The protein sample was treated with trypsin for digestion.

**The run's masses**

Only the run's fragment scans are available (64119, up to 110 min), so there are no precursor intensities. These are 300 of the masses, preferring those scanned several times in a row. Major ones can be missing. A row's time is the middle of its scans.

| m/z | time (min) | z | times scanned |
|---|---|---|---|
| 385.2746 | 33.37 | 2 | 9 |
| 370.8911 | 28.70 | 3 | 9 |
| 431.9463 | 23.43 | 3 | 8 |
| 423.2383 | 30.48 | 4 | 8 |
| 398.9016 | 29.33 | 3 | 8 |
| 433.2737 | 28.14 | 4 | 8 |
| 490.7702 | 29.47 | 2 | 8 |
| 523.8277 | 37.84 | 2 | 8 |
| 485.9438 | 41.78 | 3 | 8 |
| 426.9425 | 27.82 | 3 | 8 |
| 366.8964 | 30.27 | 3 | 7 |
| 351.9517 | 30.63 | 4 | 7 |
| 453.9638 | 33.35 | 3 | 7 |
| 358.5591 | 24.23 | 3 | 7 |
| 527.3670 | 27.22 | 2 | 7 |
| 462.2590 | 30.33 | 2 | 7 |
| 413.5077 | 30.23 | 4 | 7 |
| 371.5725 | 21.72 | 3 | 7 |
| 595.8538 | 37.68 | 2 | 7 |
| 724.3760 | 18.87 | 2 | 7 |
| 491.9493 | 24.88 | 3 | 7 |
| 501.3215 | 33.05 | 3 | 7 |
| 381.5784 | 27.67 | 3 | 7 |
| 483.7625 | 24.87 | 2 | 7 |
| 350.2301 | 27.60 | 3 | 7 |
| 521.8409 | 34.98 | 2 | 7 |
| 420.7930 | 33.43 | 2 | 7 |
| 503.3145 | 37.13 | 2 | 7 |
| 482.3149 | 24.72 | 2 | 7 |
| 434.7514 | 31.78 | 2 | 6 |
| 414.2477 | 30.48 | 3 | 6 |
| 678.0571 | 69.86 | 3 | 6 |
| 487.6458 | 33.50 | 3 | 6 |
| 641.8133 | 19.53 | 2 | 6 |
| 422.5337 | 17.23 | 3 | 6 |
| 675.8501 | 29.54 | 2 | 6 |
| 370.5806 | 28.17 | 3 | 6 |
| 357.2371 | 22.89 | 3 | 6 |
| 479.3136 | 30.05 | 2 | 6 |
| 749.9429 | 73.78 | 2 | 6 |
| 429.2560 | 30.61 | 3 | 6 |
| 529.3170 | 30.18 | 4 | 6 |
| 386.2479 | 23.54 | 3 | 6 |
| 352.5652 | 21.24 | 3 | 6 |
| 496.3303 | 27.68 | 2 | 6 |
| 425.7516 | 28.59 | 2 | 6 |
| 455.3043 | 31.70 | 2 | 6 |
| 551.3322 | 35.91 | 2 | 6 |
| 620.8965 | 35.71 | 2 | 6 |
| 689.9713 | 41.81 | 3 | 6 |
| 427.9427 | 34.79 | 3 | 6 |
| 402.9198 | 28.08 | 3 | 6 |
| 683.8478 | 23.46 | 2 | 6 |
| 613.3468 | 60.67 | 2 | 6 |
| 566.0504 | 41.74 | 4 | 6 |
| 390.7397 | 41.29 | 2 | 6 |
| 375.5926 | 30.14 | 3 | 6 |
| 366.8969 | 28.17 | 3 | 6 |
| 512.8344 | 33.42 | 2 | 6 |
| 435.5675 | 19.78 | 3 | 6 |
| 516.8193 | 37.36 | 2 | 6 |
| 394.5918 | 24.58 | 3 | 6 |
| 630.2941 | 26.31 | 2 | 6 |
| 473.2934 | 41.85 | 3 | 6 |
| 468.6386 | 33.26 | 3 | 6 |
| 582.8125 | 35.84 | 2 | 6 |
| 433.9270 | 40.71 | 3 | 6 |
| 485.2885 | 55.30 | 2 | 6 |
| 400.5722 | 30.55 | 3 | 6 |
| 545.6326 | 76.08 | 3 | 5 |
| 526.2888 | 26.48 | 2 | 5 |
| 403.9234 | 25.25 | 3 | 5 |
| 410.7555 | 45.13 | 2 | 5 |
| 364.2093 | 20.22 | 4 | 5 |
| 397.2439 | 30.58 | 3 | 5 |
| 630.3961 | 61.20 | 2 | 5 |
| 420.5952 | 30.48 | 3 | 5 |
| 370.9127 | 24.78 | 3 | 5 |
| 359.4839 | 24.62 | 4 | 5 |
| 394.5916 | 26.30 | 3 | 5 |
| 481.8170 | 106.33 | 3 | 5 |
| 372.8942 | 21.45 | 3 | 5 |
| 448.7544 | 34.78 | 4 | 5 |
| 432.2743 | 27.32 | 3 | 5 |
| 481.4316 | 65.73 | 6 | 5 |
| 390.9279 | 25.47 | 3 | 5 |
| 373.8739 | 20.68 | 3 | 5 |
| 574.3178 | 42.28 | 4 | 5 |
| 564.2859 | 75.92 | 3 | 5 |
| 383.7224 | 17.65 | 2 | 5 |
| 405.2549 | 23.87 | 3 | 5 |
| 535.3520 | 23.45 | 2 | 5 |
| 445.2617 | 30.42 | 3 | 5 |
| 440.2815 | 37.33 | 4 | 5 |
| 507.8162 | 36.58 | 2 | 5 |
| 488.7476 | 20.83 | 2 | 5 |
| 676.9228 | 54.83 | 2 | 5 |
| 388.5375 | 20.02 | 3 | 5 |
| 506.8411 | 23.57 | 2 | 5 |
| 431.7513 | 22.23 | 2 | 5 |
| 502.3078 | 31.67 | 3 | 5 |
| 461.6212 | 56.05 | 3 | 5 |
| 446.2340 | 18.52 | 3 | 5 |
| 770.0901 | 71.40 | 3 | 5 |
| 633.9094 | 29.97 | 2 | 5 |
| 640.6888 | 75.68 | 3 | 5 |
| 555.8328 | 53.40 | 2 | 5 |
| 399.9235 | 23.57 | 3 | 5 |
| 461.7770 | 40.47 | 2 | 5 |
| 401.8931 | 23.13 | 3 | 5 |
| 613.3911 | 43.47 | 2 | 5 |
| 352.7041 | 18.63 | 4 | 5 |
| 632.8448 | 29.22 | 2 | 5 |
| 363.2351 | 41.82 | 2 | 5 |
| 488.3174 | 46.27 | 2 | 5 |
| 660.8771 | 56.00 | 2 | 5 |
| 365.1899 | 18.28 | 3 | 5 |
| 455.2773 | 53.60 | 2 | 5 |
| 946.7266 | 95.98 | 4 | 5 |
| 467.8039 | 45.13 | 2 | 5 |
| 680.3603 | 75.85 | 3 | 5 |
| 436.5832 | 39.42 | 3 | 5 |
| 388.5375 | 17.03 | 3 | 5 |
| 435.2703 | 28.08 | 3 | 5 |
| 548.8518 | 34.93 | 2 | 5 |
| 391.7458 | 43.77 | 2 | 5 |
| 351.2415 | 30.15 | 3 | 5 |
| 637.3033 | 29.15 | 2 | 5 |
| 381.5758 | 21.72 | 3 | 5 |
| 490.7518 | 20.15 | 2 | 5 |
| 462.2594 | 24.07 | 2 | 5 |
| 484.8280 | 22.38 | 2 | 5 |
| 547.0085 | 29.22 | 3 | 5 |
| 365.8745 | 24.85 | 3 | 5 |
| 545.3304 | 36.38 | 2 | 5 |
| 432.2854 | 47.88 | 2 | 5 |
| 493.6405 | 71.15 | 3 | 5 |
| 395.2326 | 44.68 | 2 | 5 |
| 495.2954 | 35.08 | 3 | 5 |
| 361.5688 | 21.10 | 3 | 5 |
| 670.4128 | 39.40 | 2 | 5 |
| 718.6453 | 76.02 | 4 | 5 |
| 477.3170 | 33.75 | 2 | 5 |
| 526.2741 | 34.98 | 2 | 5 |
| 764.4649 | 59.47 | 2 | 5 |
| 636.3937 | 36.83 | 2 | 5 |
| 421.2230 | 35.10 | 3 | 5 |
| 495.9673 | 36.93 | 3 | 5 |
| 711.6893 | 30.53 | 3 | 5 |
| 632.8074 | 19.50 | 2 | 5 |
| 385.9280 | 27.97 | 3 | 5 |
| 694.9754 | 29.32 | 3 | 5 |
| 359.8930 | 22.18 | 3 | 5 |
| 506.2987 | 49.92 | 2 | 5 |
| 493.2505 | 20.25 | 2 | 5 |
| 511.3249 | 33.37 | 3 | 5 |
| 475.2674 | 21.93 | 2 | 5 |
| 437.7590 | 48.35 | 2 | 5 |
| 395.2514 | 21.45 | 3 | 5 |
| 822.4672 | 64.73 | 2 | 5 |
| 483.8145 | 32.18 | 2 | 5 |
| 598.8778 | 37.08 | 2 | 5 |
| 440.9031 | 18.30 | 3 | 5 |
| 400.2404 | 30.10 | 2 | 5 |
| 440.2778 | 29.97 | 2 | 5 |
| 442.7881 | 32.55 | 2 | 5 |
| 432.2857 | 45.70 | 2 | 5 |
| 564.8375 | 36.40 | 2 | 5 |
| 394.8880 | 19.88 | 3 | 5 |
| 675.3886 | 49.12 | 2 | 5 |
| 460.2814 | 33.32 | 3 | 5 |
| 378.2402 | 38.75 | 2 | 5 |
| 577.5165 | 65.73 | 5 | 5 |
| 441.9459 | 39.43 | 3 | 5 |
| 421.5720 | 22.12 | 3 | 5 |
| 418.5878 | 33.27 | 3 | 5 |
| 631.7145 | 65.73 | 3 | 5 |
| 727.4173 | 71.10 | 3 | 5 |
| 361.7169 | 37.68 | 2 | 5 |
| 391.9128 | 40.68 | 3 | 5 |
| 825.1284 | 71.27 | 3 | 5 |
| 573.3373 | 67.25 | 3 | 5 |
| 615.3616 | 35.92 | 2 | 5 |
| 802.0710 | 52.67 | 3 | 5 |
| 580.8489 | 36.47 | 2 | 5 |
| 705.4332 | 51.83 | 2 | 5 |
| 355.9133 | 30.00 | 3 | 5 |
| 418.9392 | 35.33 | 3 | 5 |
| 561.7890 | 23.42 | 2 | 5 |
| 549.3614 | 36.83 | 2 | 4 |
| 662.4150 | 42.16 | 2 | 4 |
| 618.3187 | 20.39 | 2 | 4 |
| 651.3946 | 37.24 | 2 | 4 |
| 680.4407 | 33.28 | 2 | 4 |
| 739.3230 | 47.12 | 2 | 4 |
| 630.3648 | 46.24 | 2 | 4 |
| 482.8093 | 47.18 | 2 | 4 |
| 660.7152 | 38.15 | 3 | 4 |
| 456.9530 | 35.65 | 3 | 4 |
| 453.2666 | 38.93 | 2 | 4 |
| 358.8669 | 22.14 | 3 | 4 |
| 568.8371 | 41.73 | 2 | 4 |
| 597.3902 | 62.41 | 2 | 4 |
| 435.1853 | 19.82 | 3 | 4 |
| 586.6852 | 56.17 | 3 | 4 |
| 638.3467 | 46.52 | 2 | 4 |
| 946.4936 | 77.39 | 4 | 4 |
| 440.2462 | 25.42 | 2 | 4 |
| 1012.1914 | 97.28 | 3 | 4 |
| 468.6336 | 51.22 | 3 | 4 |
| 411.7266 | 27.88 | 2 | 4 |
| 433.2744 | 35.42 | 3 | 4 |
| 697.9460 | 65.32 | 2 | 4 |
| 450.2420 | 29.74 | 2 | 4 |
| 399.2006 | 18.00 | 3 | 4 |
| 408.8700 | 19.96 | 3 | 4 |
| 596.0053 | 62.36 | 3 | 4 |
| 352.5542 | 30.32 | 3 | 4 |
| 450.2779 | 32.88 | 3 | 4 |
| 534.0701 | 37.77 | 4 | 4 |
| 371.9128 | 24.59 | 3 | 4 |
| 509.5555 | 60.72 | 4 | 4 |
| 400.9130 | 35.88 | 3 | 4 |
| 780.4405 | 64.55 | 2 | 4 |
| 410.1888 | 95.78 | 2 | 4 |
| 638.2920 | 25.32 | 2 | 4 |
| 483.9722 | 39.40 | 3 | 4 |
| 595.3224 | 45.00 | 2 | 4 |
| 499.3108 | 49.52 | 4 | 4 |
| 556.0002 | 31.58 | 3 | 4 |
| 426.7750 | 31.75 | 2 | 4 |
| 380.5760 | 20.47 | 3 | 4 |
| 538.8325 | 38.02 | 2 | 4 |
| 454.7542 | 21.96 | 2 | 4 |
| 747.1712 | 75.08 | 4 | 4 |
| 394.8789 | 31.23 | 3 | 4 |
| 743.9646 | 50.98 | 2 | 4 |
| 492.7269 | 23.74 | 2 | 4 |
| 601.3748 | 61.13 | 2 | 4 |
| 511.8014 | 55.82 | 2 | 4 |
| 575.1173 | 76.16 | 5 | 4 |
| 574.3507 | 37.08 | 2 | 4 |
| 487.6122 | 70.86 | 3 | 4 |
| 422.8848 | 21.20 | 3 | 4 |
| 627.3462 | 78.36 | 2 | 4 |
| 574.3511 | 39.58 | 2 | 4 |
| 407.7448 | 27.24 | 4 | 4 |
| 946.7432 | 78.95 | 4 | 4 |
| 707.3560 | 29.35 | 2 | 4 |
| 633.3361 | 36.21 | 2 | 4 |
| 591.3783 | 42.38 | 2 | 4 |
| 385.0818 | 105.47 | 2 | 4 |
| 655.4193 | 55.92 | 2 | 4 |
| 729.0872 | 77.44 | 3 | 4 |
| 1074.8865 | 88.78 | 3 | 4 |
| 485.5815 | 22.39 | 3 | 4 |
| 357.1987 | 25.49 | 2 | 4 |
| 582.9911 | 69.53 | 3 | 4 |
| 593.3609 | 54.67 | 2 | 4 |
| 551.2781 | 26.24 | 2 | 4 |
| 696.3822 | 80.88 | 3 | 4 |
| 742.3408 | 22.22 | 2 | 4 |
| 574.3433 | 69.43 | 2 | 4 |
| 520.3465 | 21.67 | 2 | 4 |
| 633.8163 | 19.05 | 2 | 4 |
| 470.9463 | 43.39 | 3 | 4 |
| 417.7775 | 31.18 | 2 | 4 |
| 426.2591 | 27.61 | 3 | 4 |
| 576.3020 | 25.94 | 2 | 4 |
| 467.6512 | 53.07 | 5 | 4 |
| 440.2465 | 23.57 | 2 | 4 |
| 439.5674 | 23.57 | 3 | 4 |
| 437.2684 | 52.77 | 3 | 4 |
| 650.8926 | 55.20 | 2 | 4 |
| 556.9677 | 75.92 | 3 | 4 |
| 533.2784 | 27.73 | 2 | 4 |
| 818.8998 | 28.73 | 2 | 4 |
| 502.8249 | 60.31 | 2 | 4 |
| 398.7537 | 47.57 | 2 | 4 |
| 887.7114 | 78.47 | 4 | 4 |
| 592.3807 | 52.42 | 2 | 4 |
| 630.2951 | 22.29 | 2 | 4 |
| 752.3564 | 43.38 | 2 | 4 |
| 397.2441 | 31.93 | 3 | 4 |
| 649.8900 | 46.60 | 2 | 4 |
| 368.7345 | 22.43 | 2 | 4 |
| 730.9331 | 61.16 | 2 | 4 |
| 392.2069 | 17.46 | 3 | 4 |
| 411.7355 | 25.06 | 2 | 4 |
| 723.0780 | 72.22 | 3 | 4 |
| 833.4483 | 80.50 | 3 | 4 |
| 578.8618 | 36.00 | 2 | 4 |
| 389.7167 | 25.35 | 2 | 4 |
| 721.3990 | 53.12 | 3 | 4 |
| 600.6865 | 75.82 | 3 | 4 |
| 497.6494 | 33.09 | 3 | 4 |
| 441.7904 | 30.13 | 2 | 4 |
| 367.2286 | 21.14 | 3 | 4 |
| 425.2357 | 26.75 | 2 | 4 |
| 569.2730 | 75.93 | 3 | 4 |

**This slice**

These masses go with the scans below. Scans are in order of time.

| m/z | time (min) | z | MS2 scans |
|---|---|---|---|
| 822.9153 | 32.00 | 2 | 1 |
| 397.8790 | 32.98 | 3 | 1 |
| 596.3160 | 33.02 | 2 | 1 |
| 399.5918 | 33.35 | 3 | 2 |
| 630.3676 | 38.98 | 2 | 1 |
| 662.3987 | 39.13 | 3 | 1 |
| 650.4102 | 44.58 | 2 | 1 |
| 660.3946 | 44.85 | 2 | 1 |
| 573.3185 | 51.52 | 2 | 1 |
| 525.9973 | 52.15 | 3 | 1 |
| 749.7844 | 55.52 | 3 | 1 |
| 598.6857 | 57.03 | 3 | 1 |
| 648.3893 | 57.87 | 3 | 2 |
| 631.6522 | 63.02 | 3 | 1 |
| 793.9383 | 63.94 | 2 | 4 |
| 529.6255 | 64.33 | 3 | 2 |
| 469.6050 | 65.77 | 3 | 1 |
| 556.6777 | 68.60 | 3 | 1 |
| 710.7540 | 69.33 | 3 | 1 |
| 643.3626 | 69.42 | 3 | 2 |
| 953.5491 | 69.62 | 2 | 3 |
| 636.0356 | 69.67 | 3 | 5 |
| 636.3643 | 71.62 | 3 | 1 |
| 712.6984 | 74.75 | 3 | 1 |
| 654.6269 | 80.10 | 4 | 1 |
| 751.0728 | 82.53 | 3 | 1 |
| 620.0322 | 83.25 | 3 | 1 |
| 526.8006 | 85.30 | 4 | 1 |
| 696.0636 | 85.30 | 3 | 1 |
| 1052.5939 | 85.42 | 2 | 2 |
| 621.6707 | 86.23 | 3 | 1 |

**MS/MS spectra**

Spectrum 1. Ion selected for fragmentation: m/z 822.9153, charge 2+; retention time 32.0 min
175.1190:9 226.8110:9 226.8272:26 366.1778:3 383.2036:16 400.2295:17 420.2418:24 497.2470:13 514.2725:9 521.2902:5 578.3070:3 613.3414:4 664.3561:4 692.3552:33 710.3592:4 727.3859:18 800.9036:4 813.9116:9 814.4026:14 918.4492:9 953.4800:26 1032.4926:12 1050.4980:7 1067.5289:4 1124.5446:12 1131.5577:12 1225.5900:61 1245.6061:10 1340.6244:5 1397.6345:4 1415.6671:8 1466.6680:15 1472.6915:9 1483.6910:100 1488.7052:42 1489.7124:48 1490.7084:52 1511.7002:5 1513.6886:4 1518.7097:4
Labelled peaks:
y1 +R	175.1190
y3 +PQ	400.2295
y4 +N	514.2725
y5 +V	613.3414
y6 +N	727.3859
y8 +PE	953.4800
y9 +N	1067.5289
y10 +G	1124.5446
y11 +T	1225.5900
b1 +[TMTpro]-D	420.2418
b2 +T	521.2902
b3 +G	578.3070
b4 +N	692.3552
b6 +PE	918.4492
b7 +N	1032.4926
b8 +V	1131.5577
b9 +N	1245.6061
y3-NH3	383.2036
y4-NH3	497.2470
y6-NH3	710.3592
y9-NH3	1050.4980
a4	664.3561
parent-H2O^2+	813.9116
parent-NH3^2+	814.4026
Match: [TMTpro]-DTGNPENVNPQR, high

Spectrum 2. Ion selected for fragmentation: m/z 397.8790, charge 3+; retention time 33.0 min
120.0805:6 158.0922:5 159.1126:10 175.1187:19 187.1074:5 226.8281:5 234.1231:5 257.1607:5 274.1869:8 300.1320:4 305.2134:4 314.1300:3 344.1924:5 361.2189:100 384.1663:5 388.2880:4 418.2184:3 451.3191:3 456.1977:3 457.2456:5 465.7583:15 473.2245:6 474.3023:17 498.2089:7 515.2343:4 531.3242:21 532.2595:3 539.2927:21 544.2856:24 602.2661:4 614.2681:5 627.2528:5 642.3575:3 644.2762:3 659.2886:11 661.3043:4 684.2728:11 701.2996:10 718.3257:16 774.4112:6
Labelled peaks:
y1 +R	175.1187
y2 +V	274.1869
y3 +S	361.2189
y4 +I	474.3023
y5 +G	531.3242
y7 +NE	774.4112
y8^2+ +R	465.7583
y9^2+ +F	539.2927
b3 +NFR	418.2184
b4 +N	532.2595
b5 +E	661.3043
b6 +G	718.3257
y1-NH3	158.0922
y2-NH3	257.1607
y3-NH3	344.1924
y6-H2O	642.3575
y8-NH3^2+	457.2456
b4-NH3	515.2343
b5-NH3	644.2762
b6-NH3	701.2996
a2	234.1231
internal SV-CO	159.1126
internal SV	187.1074
imm. F	120.0805
Match: NFRNEGISVR, high

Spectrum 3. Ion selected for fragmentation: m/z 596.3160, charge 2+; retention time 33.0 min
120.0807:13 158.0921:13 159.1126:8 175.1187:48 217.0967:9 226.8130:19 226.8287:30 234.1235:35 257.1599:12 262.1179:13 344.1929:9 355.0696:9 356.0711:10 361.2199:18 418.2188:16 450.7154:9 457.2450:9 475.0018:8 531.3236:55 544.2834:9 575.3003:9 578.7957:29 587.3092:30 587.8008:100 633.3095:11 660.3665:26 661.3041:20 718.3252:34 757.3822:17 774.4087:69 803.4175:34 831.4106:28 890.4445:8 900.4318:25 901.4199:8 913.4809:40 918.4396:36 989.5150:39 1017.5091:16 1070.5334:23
The same neutral mass as scan 2, in a different charge state and at about the same time. Shared peaks include scan 2's b3, b5, b6, y1, y3, y5 and y7.
Labelled peaks:
y1 +R	175.1187
y3 +SV	361.2199
y5 +GI	531.3236
y6 +E	660.3665
y7 +N	774.4087
b2 +NF	262.1179
b3 +R	418.2188
b5 +NE	661.3041
b6 +G	718.3252
b7 +I	831.4106
b8 +S	918.4396
b9 +V	1017.5091
y1-NH3	158.0921
y2-NH3	257.1599
y3-NH3	344.1929
y7-NH3	757.3822
y8-NH3	913.4809
y8-NH3^2+	457.2450
b8-H2O	900.4318
b8-NH3	901.4199
b8-H2O^2+	450.7154
a2	234.1235
a5	633.3095
a7	803.4175
a8	890.4445
a9	989.5150
parent-H2O^2+	587.3092
parent-NH3^2+	587.8008
imm. F	120.0807
Match: NFRNEGISVR, high

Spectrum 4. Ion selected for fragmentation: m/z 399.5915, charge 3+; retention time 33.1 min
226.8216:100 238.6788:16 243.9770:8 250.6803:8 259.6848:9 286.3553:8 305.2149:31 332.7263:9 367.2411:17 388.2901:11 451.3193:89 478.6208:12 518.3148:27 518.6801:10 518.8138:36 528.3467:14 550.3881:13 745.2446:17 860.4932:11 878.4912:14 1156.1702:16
Labelled peaks: no ion series assigned
Match: unidentified

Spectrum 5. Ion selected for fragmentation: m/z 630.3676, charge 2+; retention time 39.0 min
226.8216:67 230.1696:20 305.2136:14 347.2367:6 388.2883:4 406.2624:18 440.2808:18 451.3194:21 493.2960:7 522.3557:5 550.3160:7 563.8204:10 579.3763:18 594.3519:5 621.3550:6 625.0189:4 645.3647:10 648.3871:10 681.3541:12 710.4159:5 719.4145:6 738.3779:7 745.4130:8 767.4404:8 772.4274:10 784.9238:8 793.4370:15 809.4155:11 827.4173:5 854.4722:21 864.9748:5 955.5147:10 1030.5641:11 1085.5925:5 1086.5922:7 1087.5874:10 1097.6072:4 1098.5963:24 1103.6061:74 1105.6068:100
Labelled peaks:
y1 +K[TMTpro]	451.3194
y2 +A	522.3557
y3 +G	579.3763
y4 +M	710.4159
y5 +G	767.4404
y6 +S	854.4722
b1 +[TMTpro]-T	406.2624
b2 +S	493.2960
b3 +G	550.3160
b4 +M	681.3541
b5 +G	738.3779
b6 +A	809.4155
whole tag	305.2136
Match: [TMTpro]-TSGMGAK[TMTpro], high

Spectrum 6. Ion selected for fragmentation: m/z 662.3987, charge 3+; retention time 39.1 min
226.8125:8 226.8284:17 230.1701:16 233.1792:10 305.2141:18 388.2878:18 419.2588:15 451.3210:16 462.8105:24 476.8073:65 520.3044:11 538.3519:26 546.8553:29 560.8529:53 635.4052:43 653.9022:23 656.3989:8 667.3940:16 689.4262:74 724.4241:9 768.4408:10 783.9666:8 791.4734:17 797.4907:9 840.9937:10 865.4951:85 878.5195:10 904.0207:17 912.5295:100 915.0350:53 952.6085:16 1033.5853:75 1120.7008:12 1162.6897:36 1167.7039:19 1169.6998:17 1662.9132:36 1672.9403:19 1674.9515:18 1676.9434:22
Labelled peaks:
y1 +K[TMTpro]	451.3210
y2 +S	538.3519
y3 +E	667.3940
y4 +T	768.4408
y5 +P	865.4951
y7 +PA	1033.5853
y9^2+ +TK[TMTpro]	783.9666
b1 +[TMTpro]-N	419.2588
b2 +T	520.3044
b3 +K[TMTpro]	952.6085
b3^2+	476.8073
b5 +PA	1120.7008
b5^2+	560.8529
b8^2+ +PTE	724.4241
parent-H2O^3+	656.3989
whole tag	305.2141
Match: [TMTpro]-NTK[TMTpro]PAPTESK[TMTpro], high

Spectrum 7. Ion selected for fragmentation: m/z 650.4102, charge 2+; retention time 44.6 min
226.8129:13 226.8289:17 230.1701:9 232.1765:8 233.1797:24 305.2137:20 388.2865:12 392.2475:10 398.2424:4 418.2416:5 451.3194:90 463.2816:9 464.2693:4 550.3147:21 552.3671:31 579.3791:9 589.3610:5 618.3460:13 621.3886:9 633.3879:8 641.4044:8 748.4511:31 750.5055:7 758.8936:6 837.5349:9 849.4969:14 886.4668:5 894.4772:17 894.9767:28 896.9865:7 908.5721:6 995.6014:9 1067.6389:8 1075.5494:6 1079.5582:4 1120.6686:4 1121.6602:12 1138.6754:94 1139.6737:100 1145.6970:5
Labelled peaks:
y1 +K[TMTpro]	451.3194
y2 +T	552.3671
y4 +VV	750.5055
y5 +S	837.5349
y6 +A	908.5721
b1 +[TMTpro]-S	392.2475
b2 +A	463.2816
b3 +S	550.3147
b5 +VV	748.4511
b6 +T	849.4969
parent-H2O^2+	641.4044
whole tag	305.2137
Match: [TMTpro]-SASVVTK[TMTpro], high

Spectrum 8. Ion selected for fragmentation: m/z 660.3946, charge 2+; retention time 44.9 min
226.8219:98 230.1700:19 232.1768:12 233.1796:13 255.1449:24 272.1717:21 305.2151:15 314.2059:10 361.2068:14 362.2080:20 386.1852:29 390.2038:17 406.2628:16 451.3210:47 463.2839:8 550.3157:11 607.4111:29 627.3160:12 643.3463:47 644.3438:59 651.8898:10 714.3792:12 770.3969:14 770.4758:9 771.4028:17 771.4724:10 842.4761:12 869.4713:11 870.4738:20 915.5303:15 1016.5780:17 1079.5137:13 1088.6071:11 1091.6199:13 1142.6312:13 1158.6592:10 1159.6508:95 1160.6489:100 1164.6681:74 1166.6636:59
Labelled peaks:
y1 +K[TMTpro]	451.3210
y3 +GV	607.4111
y4 +Y	770.4758
b1 +[TMTpro]-T	406.2628
b2 +G	463.2839
b3 +S	550.3157
b5 +YG	770.3969
b6 +V	869.4713
whole tag	305.2151
Match: [TMTpro]-TGSYGVK[TMTpro], fairly high

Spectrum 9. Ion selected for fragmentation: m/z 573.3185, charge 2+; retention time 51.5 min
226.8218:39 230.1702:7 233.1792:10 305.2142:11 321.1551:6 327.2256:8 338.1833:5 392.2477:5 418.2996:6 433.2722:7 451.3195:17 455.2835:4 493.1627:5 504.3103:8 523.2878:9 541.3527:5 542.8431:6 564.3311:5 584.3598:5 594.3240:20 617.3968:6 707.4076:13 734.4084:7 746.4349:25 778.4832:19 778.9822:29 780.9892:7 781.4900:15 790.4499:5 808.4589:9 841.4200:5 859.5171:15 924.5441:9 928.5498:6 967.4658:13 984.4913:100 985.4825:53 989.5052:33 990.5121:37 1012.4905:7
Labelled peaks:
y2 +YR	338.1833
b1 +[TMTpro]-S	392.2477
b2 +M	523.2878
b3 +A	594.3240
b4 +L	707.4076
b5 +T	808.4589
y2-NH3	321.1551
b5-H2O	790.4499
whole tag	305.2142
Match: [TMTpro]-SMALTYR, fairly high

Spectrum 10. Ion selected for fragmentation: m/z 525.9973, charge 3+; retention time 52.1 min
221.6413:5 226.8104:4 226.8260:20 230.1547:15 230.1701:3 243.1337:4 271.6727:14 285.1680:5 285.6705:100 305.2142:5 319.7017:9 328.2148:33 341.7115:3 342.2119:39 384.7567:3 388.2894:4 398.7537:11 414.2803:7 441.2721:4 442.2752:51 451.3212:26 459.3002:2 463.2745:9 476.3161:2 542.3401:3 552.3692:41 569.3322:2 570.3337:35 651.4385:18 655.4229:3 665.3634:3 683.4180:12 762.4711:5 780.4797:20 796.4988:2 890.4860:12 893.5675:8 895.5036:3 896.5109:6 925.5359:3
Labelled peaks:
y1 +K[TMTpro]	451.3212
y2 +T	552.3692
y3 +V	651.4385
y4 +E	780.4797
y5 +I	893.5675
b1 +[TMTpro]-H	442.2752
b1^2+	221.6413
b2 +Q	570.3337
b2^2+	285.6705
b3 +I	683.4180
b3^2+	342.2119
b4 +I	796.4988
b4^2+	398.7537
b5 +E	925.5359
b5^2+	463.2745
y4-H2O	762.4711
a1	414.2803
a2	542.3401
a3	655.4229
internal IE	243.1337
whole tag	305.2142
Match: [TMTpro]-HQIIEVTK[TMTpro], high

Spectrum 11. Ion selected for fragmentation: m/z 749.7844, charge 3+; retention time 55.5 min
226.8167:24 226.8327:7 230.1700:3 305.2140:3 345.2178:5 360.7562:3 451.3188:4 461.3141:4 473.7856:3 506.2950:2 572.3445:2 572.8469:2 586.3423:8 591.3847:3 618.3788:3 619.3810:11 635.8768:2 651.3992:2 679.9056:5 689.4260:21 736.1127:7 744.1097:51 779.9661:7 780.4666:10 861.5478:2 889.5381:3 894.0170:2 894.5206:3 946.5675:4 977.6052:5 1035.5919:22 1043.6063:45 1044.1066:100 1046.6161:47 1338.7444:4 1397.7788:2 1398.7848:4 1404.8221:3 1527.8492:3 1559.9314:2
Labelled peaks:
y3^2+ +LK[TMTpro]R	360.7562
y6 +GAE	977.6052
y9^2+ +PQV	651.3992
y10^2+ +G	679.9056
y12^2+ +TV	779.9661
y14^2+ +ID	894.0170
b1 +[TMTpro]-R	461.3141
b3 +ID	689.4260
b3^2+	345.2178
b5 +TV	889.5381
b6 +G	946.5675
b6^2+	473.7856
b7 +P	1043.6063
b8^2+ +Q	586.3423
b9^2+ +V	635.8768
b11 +GA	1398.7848
b12 +E	1527.8492
a5	861.5478
parent-NH3^3+	744.1097
whole tag	305.2140
y12^2+ 13C	780.4666
y14^2+ 13C	894.5206
Match: [TMTpro]-RIDTVGPQVGAELK[TMTpro]R, high

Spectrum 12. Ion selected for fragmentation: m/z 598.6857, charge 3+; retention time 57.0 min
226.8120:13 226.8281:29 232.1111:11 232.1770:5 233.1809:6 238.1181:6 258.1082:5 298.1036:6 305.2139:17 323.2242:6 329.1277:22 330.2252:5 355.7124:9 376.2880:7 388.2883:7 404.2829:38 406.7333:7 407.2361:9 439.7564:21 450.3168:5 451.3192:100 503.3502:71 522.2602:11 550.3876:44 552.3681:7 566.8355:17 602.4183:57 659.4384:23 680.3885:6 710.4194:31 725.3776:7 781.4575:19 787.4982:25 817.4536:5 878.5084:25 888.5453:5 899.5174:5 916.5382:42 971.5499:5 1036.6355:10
Labelled peaks:
y1 +K[TMTpro]	451.3192
y2 +V	550.3876
y3 +C[Carbamidomethyl]	710.4194
y3^2+	355.7124
y4 +A	781.4575
y5 +P	878.5084
y5^2+	439.7564
b1 +[TMTpro]-V	404.2829
b2 +V	503.3502
b3 +V	602.4183
b4 +G	659.4384
b5 +Q	787.4982
b6 +E	916.5382
b6-NH3	899.5174
a1	376.2880
a6	888.5453
internal QE	258.1082
internal PAC[Carbamidomethyl]	329.1277
whole tag	305.2139
Match: [TMTpro]-VVVGQEPAC[Carbamidomethyl]VK[TMTpro], high

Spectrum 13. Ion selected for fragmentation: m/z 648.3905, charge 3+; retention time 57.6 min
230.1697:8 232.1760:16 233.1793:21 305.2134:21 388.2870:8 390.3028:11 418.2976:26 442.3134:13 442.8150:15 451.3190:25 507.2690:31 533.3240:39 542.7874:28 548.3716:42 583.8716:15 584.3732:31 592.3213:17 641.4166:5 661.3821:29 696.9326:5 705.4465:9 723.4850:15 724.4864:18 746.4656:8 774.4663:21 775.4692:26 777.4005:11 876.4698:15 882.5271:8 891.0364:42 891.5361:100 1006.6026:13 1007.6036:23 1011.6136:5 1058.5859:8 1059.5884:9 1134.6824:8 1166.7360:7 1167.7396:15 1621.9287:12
Labelled peaks:
y1 +K[TMTpro]	451.3190
y2 +P	548.3716
b6	777.4005
b7 +V	876.4698
b8^2+ +H	507.2690
b9^2+ +A	542.7874
b10^2+ +V	592.3213
whole tag	305.2134
Match: [TMTpro]-SADAAGVHAVIVPK[TMTpro], high

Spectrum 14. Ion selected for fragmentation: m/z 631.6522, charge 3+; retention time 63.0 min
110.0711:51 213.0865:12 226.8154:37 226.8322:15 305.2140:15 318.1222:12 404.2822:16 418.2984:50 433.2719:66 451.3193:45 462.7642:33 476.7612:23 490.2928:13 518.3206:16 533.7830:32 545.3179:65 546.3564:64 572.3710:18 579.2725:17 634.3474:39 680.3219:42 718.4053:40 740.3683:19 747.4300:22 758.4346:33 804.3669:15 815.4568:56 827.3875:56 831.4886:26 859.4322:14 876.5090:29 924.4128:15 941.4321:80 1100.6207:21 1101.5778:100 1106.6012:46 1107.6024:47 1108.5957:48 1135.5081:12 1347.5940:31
Labelled peaks:
y4	579.2725
y5 +T	680.3219
y6 +F	827.3875
y7 +N	941.4321
y9 +GH	1135.5081
y11 +PD	1347.5940
b1 +[TMTpro]-Q	433.2719
b2 +L	546.3564
b4 +PD	758.4346
b5 +G	815.4568
b6^2+ +H	476.7612
b7^2+ +N	533.7830
y2-NH3	318.1222
y7-NH3	924.4128
internal PD	213.0865
imm. H	110.0711
whole tag	305.2140
Match: [TMTpro]-QLPDGHNFTLMC[Carbamidomethyl]R, high

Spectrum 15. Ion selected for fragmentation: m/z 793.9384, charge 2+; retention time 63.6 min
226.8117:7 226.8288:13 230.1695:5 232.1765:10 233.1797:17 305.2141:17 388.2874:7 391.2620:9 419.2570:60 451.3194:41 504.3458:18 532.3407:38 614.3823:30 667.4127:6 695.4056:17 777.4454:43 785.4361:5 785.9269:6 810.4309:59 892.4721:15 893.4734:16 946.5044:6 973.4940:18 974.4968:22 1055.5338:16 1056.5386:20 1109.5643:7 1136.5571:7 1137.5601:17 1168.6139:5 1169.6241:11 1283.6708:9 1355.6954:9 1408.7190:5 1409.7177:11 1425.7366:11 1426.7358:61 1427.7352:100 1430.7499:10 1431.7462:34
Labelled peaks:
y1 +K[TMTpro]	451.3194
y2 +Y	614.3823
y3 +Y	777.4454
y4 +D	892.4721
y5 +Y	1055.5338
y6 +I	1168.6139
b1 +[TMTpro]-N	419.2570
b2 +I	532.3407
b3 +Y	695.4056
b4 +D	810.4309
b5 +Y	973.4940
b6 +Y	1136.5571
a1	391.2620
a2	504.3458
a3	667.4127
whole tag	305.2141
y4 13C	893.4734
b5 13C	974.4968
y5 13C	1056.5386
Match: [TMTpro]-NIYDYYK[TMTpro], high

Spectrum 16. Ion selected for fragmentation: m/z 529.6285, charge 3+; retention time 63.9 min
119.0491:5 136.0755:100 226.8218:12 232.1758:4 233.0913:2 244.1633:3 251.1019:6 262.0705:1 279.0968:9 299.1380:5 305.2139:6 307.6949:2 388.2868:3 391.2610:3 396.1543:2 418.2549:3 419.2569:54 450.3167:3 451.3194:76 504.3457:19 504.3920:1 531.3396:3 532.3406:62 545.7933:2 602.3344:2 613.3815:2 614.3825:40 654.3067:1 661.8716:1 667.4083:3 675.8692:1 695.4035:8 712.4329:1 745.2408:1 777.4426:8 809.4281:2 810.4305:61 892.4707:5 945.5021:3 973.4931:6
Same neutral mass as scan 15, in a different charge state and at about the same time. The peaks in common include that scan's b2, b3, b4, b5, y1, y2, y3 and y4.
Labelled peaks:
y1 +K[TMTpro]	451.3194
y2 +Y	614.3825
y2^2+	307.6949
y3 +Y	777.4426
y4 +D	892.4707
b1 +[TMTpro]-N	419.2569
b2 +I	532.3406
b3 +Y	695.4035
b4 +D	810.4305
b5 +Y	973.4931
a1	391.2610
a2	504.3457
a3	667.4083
a5	945.5021
internal YD-CO	251.1019
internal YD	279.0968
imm. Y	136.0755
whole tag	305.2139
Match: [TMTpro]-NIYDYYK[TMTpro], high

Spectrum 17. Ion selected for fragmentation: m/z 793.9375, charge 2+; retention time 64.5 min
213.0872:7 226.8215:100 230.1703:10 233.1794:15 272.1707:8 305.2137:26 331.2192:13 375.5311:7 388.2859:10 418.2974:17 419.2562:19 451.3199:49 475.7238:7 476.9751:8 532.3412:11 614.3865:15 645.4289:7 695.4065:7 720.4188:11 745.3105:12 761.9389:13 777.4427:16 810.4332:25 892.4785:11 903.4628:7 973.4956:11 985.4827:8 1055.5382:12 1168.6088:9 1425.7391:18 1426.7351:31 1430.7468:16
The same precursor as scan 15. Shared peaks include that scan's b4, b5, y1, y2, y3, y4, y5 and y6.
Labelled peaks:
y1 +K[TMTpro]	451.3199
y2 +Y	614.3865
y3 +Y	777.4427
y4 +D	892.4785
y5 +Y	1055.5382
y6 +I	1168.6088
b1 +[TMTpro]-N	419.2562
b2 +I	532.3412
b3 +Y	695.4065
b4 +D	810.4332
b5 +Y	973.4956
whole tag	305.2137
Match: [TMTpro]-NIYDYYK[TMTpro], high

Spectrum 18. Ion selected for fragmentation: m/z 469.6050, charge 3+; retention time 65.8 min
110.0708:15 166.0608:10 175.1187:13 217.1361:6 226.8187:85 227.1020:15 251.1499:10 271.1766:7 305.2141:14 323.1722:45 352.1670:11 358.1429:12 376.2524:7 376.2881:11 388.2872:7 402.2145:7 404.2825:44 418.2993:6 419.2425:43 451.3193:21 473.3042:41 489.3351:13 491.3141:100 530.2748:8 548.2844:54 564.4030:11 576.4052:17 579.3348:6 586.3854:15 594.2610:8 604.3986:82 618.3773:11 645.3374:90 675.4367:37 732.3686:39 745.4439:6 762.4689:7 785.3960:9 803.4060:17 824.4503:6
Labelled peaks:
y1 +R	175.1187
y3 +MI	419.2425
y4 +E	548.2844
y5 +P	645.3374
y5^2+	323.1722
y6 +S	732.3686
y7 +A	803.4060
b1 +[TMTpro]-V	404.2825
b2 +S	491.3141
b3 +L	604.3986
b4 +A	675.4367
b5 +S	762.4689
y2-NH3	271.1766
y4-H2O	530.2748
y7-H2O	785.3960
b2-H2O	473.3042
b3-H2O	586.3854
a1	376.2881
a3	576.4052
internal PE	227.1020
internal PEM	358.1429
whole tag	305.2141
Match: [TMTpro]-VSLASPEMIR, high

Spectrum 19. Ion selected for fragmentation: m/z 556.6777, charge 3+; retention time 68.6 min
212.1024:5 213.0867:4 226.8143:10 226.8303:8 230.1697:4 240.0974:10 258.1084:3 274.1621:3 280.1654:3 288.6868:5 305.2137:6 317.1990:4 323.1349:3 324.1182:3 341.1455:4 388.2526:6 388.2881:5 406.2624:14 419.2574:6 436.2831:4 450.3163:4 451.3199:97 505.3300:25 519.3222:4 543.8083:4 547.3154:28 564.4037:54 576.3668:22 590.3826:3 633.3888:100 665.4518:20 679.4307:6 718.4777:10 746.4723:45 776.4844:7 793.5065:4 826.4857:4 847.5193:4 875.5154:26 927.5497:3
Labelled peaks:
y1 +K[TMTpro]	451.3199
y2 +L	564.4037
y3 +T	665.4518
y4 +Q	793.5065
b1 +[TMTpro]-T	406.2624
b2 +V	505.3300
b3 +A	576.3668
b4 +G	633.3888
b5 +L	746.4723
b6 +E	875.5154
y4-NH3	776.4844
y4-H2O^2+	388.2526
a5	718.4777
a6	847.5193
internal EQ-H2O	240.0974
internal EQ	258.1084
whole tag	305.2137
Match: [TMTpro]-TVAGLEQTLK[TMTpro], high

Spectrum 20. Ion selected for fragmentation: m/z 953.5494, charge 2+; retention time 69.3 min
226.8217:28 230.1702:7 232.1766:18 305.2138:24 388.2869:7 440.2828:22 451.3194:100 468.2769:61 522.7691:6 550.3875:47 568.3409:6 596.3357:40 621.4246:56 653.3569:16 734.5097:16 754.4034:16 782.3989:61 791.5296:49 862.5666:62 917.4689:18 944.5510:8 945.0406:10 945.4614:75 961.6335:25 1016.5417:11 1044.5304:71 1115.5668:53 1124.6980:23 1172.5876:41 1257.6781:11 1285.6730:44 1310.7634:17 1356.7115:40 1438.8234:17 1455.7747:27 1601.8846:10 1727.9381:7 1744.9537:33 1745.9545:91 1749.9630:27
Labelled peaks:
y1 +K[TMTpro]	451.3194
y2 +V	550.3875
y3 +A	621.4246
y4 +L	734.5097
y5 +G	791.5296
y6 +A	862.5666
y7 +V	961.6335
y8 +Y	1124.6980
y10 +GE	1310.7634
y11 +Q	1438.8234
b1 +[TMTpro]-Y	468.2769
b2 +Q	596.3357
b3 +G	653.3569
b4 +E	782.3989
b5 +Y	945.4614
b6 +V	1044.5304
b7 +A	1115.5668
b8 +G	1172.5876
b9 +L	1285.6730
b10 +A	1356.7115
b11 +V	1455.7747
a1	440.2828
a2	568.3409
a4	754.4034
a5	917.4689
a6	1016.5417
a9	1257.6781
parent-H2O^2+	944.5510
parent-NH3^2+	945.0406
whole tag	305.2138
Match: [TMTpro]-YQGEYVAGLAVK[TMTpro], high

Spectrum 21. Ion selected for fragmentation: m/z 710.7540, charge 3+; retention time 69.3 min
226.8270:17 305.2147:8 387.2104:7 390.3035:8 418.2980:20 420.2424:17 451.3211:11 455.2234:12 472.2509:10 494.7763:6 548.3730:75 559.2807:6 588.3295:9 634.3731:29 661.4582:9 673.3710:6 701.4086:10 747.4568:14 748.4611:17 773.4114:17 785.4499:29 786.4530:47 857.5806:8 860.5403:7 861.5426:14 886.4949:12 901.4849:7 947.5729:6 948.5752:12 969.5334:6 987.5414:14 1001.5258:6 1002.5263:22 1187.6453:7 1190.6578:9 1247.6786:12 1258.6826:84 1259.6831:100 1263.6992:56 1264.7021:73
Labelled peaks:
y1 +K[TMTpro]	451.3211
y2 +P	548.3730
y3 +I	661.4582
y5 +PV	857.5806
b1 +[TMTpro]-D	420.2424
b3 +PA	588.3295
b5 +QG	773.4114
b6 +L	886.4949
b7 +T	987.5414
b7-H2O	969.5334
whole tag	305.2147
Match: [TMTpro]-DPAQGLTPTSPVIPK[TMTpro] with an M+1 precursor, high

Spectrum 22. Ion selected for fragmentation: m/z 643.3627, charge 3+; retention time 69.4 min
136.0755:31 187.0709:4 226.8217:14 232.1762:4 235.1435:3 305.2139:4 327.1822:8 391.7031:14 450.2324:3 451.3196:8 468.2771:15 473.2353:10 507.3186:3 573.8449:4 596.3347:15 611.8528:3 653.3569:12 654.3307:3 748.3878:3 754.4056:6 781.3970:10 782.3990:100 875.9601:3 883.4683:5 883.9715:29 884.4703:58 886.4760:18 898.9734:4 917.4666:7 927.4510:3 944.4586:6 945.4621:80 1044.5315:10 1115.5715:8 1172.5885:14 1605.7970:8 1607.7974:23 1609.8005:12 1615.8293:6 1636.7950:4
Labelled peaks: no ion series assigned
Match: no reliable match

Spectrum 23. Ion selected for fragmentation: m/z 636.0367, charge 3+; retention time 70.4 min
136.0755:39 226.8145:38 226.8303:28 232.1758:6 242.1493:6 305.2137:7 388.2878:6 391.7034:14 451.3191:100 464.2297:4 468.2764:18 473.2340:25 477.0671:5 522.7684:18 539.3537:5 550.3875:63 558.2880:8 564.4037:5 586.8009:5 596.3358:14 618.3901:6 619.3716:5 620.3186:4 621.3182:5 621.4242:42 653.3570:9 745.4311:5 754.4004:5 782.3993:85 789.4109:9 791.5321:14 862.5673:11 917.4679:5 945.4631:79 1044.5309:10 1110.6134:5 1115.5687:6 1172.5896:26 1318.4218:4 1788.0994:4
Same neutral mass as scan 20, at another charge. Shared peaks include that scan's b6, b7, b8, y1, y2, y3, y5 and y6.
Labelled peaks:
y1 +K[TMTpro]	451.3191
y2 +V	550.3875
y3 +A	621.4242
y5 +GL	791.5321
y6 +A	862.5673
b1 +[TMTpro]-Y	468.2764
b2 +Q	596.3358
b3 +G	653.3570
b4 +E	782.3993
b5 +Y	945.4631
b6 +V	1044.5309
b7 +A	1115.5687
b8 +G	1172.5896
a4	754.4004
a5	917.4679
internal AGL	242.1493
imm. Y	136.0755
whole tag	305.2137
Match: [TMTpro]-YQGEYVAGLAVK[TMTpro], high

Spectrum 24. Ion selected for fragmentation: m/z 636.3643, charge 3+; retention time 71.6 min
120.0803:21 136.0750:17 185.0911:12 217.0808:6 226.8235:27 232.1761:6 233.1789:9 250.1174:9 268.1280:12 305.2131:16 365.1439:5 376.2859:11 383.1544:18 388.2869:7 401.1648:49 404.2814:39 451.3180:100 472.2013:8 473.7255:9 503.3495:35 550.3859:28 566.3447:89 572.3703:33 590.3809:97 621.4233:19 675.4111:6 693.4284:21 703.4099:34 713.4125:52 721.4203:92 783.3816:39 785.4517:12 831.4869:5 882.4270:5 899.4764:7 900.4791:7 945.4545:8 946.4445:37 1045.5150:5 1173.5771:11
Against scan 23, this peptide measures about 0.98 Da heavier. Shared peaks include scan 23's y1, y2 and y3. Moved by the same mass: that scan's b4 to 783.3816, b5 to 946.4445, b6 to 1045.5150, b8 to 1173.5771.
Labelled peaks:
y1 +K[TMTpro]	451.3180
y2 +V	550.3859
y3 +A	621.4233
b4	783.3816
b5 +Y	946.4445
b6 +V	1045.5150
b8 +AG	1173.5771
imm. Y	136.0750
whole tag	305.2131
Match: [TMTpro]-YQ[Deamidated]GEYVAGLAVK[TMTpro], fairly high

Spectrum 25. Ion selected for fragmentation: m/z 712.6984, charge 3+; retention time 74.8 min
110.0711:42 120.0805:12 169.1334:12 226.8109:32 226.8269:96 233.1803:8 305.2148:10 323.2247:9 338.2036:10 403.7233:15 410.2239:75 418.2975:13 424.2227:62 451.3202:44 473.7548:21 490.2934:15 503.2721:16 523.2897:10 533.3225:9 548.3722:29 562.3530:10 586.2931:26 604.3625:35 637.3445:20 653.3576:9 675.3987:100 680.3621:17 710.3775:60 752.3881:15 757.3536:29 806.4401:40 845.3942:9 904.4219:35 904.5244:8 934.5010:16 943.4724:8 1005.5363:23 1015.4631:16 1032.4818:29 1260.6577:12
Labelled peaks:
y5	586.2931
y7 +GN	757.3536
y8 +F	904.4219
y9 +Q	1032.4818
b1 +[TMTpro]-L	418.2975
b3 +GE	604.3625
b4 +A	675.3987
b5 +M	806.4401
b6 +Q	934.5010
b7 +A	1005.5363
y9-NH3	1015.4631
imm. F	120.0805
whole tag	305.2148
Match: [TMTpro]-LGEAMQAVQFGNPAERN, high

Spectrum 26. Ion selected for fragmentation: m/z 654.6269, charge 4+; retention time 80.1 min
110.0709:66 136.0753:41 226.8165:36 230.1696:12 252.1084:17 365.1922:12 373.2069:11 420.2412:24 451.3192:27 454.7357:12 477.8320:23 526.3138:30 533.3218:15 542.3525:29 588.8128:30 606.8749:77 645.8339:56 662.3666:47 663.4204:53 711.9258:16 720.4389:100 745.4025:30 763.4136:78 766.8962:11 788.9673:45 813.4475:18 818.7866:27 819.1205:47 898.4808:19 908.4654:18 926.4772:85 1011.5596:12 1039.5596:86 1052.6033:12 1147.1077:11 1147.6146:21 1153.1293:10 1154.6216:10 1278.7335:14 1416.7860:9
Labelled peaks:
y1 +K[TMTpro]	451.3192
y3^2+ +AK[TMTpro]	477.8320
y4^2+ +E	542.3525
y5^2+ +E	606.8749
y6^2+ +I	663.4204
y7^2+ +N	720.4389
y8^2+ +H	788.9673
y8^3+	526.3138
b1 +[TMTpro]-D	420.2412
b2 +L	533.3218
b3 +E	662.3666
b4 +T	763.4136
b5 +Y	926.4772
b6 +L	1039.5596
b7^2+ +H	588.8128
b8^2+ +N	645.8339
b10^2+ +IE	766.8962
y7-NH3^2+	711.9258
b4-H2O	745.4025
b5-H2O	908.4654
a5	898.4808
a6	1011.5596
internal HN	252.1084
internal LHN	365.1922
imm. H	110.0709
imm. Y	136.0753
Match: [TMTpro]-DLETYLHNIEEAK[TMTpro]K[TMTpro], high

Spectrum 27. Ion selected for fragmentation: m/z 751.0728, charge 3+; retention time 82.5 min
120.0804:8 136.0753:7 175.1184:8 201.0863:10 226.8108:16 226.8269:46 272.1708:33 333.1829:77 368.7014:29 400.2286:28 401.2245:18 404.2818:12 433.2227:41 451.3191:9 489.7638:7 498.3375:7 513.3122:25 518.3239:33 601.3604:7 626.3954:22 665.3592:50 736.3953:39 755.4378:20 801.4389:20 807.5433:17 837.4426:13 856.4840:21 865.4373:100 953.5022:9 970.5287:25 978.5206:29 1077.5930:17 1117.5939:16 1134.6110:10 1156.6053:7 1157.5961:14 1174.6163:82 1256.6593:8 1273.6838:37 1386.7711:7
Labelled peaks:
y1 +R	175.1184
y2 +P	272.1708
y3 +Q	400.2286
y4 +L	513.3122
y5 +L	626.3954
y6 +E	755.4378
y7 +T	856.4840
y8 +N	970.5287
y9 +F	1117.5939
y10 +G	1174.6163
y11 +V	1273.6838
y12 +I	1386.7711
b1 +[TMTpro]-V	404.2818
b3 +GG	518.3239
b4 +M[Oxidation]	665.3592
b5 +A	736.3953
b6 +E	865.4373
b7 +I	978.5206
b8 +V	1077.5930
b9 +G	1134.6110
y8-NH3	953.5022
y10-H2O	1156.6053
y10-NH3	1157.5961
y11-NH3	1256.6593
b4-CH4SO	601.3604
b6-CH4SO	801.4389
a6	837.4426
internal AE	201.0863
imm. F	120.0804
Match: [TMTpro]-VGGM[Oxidation]AEIVGFNTELLQPR, high

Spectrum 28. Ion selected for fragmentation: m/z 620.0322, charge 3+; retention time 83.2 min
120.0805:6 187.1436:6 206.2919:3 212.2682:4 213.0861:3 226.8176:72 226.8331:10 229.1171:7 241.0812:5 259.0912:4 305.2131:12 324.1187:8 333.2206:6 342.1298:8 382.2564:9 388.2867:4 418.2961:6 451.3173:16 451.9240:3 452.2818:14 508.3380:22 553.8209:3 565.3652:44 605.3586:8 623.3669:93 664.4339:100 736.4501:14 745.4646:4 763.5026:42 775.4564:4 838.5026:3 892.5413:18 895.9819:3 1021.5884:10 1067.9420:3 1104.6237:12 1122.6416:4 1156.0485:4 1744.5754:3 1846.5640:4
Labelled peaks:
y1 +K[TMTpro]	451.3173
y2 +G	508.3380
y3 +N[Deamidated]	623.3669
y4 +I	736.4501
b1 +[TMTpro]-F	452.2818
b2 +L	565.3652
b3 +V	664.4339
b4 +V	763.5026
b5 +E	892.5413
b6 +E	1021.5884
b7 +T	1122.6416
y3-H2O	605.3586
b7-H2O	1104.6237
internal VE	229.1171
internal EE-H2O	241.0812
internal EE	259.0912
imm. F	120.0805
whole tag	305.2131
Match: [TMTpro]-FLVVEETIN[Deamidated]GK[TMTpro], fairly high

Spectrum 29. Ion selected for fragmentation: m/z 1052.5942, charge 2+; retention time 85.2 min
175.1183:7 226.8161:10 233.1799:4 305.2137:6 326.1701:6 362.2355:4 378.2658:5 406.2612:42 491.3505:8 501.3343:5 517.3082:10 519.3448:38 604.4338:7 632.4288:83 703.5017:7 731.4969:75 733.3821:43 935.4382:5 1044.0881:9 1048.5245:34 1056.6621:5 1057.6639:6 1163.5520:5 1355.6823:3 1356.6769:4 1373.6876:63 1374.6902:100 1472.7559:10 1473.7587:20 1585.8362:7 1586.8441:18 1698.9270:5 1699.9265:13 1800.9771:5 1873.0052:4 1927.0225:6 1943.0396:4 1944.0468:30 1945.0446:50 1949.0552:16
Labelled peaks:
y1 +R	175.1183
y4 +LTQ	517.3082
y6 +SE	733.3821
y8 +SD	935.4382
y9 +I	1048.5245
y10 +D	1163.5520
y12 +PI	1373.6876
y13 +V	1472.7559
y14 +L	1585.8362
y15 +I	1698.9270
b1 +[TMTpro]-T	406.2612
b2 +I	519.3448
b3 +L	632.4288
b4 +V	731.4969
b7 +PID	1056.6621
y12-H2O	1355.6823
b2-H2O	501.3343
a1	378.2658
a2	491.3505
a3	604.4338
a4	703.5017
parent-NH3^2+	1044.0881
internal PID	326.1701
whole tag	305.2137
b7 13C	1057.6639
y12-H2O 13C	1356.6769
y12 13C	1374.6902
Match: [TMTpro]-TILVPIDISDSELTQR, high

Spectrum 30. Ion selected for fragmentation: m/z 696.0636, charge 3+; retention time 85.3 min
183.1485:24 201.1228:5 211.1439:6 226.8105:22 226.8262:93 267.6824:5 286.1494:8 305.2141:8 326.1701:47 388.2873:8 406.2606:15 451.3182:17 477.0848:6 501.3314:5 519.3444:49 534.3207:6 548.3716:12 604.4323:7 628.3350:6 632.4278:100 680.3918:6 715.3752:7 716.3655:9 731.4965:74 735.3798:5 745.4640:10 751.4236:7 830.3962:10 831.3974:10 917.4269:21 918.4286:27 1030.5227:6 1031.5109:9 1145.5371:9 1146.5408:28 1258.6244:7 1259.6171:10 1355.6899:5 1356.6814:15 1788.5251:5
Labelled peaks:
y5	628.3350
y6 +S	715.3752
y7 +D	830.3962
y8 +S	917.4269
y9 +I	1030.5227
y10 +D	1145.5371
y11 +I	1258.6244
b1 +[TMTpro]-T	406.2606
b2 +I	519.3444
b3 +L	632.4278
b4 +V	731.4965
y2-NH3	286.1494
b2-H2O	501.3314
a3	604.4323
internal PI-CO	183.1485
internal IS	201.1228
internal PI	211.1439
internal PID	326.1701
whole tag	305.2141
y11 13C	1259.6171
Match: [TMTpro]-TILVPIDISDSELT[Dehydrated]QR, low; alternatively [TMTpro]-TILVPIDISDSE[Dehydrated]LTQR, very low; alternatively [TMTpro]-TILVPIDISDS[Dehydrated]ELTQR, very low

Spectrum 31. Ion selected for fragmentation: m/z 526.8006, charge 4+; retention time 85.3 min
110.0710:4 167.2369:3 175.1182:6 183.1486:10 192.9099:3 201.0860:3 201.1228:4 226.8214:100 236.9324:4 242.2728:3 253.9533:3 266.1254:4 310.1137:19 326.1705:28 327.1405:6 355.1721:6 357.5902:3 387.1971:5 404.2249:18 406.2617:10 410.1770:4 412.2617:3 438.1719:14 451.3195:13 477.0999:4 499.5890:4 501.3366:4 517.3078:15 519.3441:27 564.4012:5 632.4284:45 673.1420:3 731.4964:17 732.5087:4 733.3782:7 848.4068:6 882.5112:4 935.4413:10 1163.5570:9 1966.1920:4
Same neutral mass as scan 29, in a different charge state and at about the same time. Shared peaks include scan 29's b2, b3, b4, y1, y4, y6, y8 and y10.
Labelled peaks:
y1 +R	175.1182
y3 +TQ	404.2249
y4 +L	517.3078
y6 +SE	733.3782
y7 +D	848.4068
y8 +S	935.4413
y10 +DI	1163.5570
b1 +[TMTpro]-T	406.2617
b2 +I	519.3441
b3 +L	632.4284
b4 +V	731.4964
y3-NH3	387.1971
b2-H2O	501.3366
internal IS	201.1228
internal PID	326.1705
Match: [TMTpro]-TILVPIDISDSELTQR, high

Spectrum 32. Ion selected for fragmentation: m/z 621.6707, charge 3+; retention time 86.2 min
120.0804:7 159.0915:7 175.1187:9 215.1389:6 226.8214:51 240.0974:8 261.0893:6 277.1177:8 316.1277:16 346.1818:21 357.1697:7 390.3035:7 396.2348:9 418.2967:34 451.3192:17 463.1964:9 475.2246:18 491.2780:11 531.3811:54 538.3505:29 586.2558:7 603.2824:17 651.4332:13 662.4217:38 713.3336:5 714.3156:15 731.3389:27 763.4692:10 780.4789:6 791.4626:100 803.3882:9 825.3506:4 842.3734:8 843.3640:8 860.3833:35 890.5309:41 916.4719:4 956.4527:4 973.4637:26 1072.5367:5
Labelled peaks:
y1 +R	175.1187
y3 +GN	346.1818
y4 +E	475.2246
y5 +Q	603.2824
y6 +Q	731.3389
y7 +E	860.3833
y8 +L	973.4637
y9 +V	1072.5367
b1 +[TMTpro]-I	418.2967
b2 +I	531.3811
b3 +M	662.4217
b4 +E	791.4626
b5 +V	890.5309
y5-NH3	586.2558
y6-H2O	713.3336
y6-NH3	714.3156
y6-H2O^2+	357.1697
y7-H2O	842.3734
y7-NH3	843.3640
a1	390.3035
a4	763.4692
internal ME	261.0893
Match: [TMTpro]-IIMEVLEQQEGNR, high

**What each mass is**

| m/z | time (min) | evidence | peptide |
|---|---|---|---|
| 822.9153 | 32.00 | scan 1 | [TMTpro]-DTGNPENVNPQR |
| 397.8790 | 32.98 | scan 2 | NFRNEGISVR |
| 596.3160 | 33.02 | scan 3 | NFRNEGISVR |
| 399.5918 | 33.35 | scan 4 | unlabelled |
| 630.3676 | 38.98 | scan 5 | [TMTpro]-TSGMGAK[TMTpro] |
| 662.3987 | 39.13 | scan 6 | [TMTpro]-NTK[TMTpro]PAPTESK[TMTpro] |
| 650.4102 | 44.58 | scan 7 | [TMTpro]-SASVVTK[TMTpro] |
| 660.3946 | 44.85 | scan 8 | [TMTpro]-TGSYGVK[TMTpro] |
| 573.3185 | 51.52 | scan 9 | [TMTpro]-SMALTYR |
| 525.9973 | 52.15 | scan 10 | [TMTpro]-HQIIEVTK[TMTpro] |
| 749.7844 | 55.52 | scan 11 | [TMTpro]-RIDTVGPQVGAELK[TMTpro]R |
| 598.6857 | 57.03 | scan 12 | [TMTpro]-VVVGQEPAC[Carbamidomethyl]VK[TMTpro] |
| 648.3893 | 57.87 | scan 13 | [TMTpro]-SADAAGVHAVIVPK[TMTpro] |
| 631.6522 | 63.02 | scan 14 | [TMTpro]-QLPDGHNFTLMC[Carbamidomethyl]R |
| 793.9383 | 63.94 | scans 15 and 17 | [TMTpro]-NIYDYYK[TMTpro] |
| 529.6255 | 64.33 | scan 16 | [TMTpro]-NIYDYYK[TMTpro] |
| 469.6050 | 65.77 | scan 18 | [TMTpro]-VSLASPEMIR |
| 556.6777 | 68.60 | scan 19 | [TMTpro]-TVAGLEQTLK[TMTpro] |
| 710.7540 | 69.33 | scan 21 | [TMTpro]-DPAQGLTPTSPVIPK[TMTpro] with an M+1 precursor |
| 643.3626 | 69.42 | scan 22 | unlabelled |
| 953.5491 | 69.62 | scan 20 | [TMTpro]-YQGEYVAGLAVK[TMTpro] |
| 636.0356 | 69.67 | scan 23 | [TMTpro]-YQGEYVAGLAVK[TMTpro] |
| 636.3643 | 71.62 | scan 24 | [TMTpro]-YQ[Deamidated]GEYVAGLAVK[TMTpro] |
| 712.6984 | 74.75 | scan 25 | [TMTpro]-LGEAMQAVQFGNPAERN |
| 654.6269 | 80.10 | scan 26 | [TMTpro]-DLETYLHNIEEAK[TMTpro]K[TMTpro] |
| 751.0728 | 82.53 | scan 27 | [TMTpro]-VGGM[Oxidation]AEIVGFNTELLQPR |
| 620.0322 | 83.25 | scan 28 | [TMTpro]-FLVVEETIN[Deamidated]GK[TMTpro] |
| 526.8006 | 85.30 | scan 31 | [TMTpro]-TILVPIDISDSELTQR |
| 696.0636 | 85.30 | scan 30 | [TMTpro]-TILVPIDISDSELT[Dehydrated]QR (site uncertain) |
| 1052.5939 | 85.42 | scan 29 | [TMTpro]-TILVPIDISDSELTQR |
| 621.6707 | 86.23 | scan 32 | [TMTpro]-IIMEVLEQQEGNR |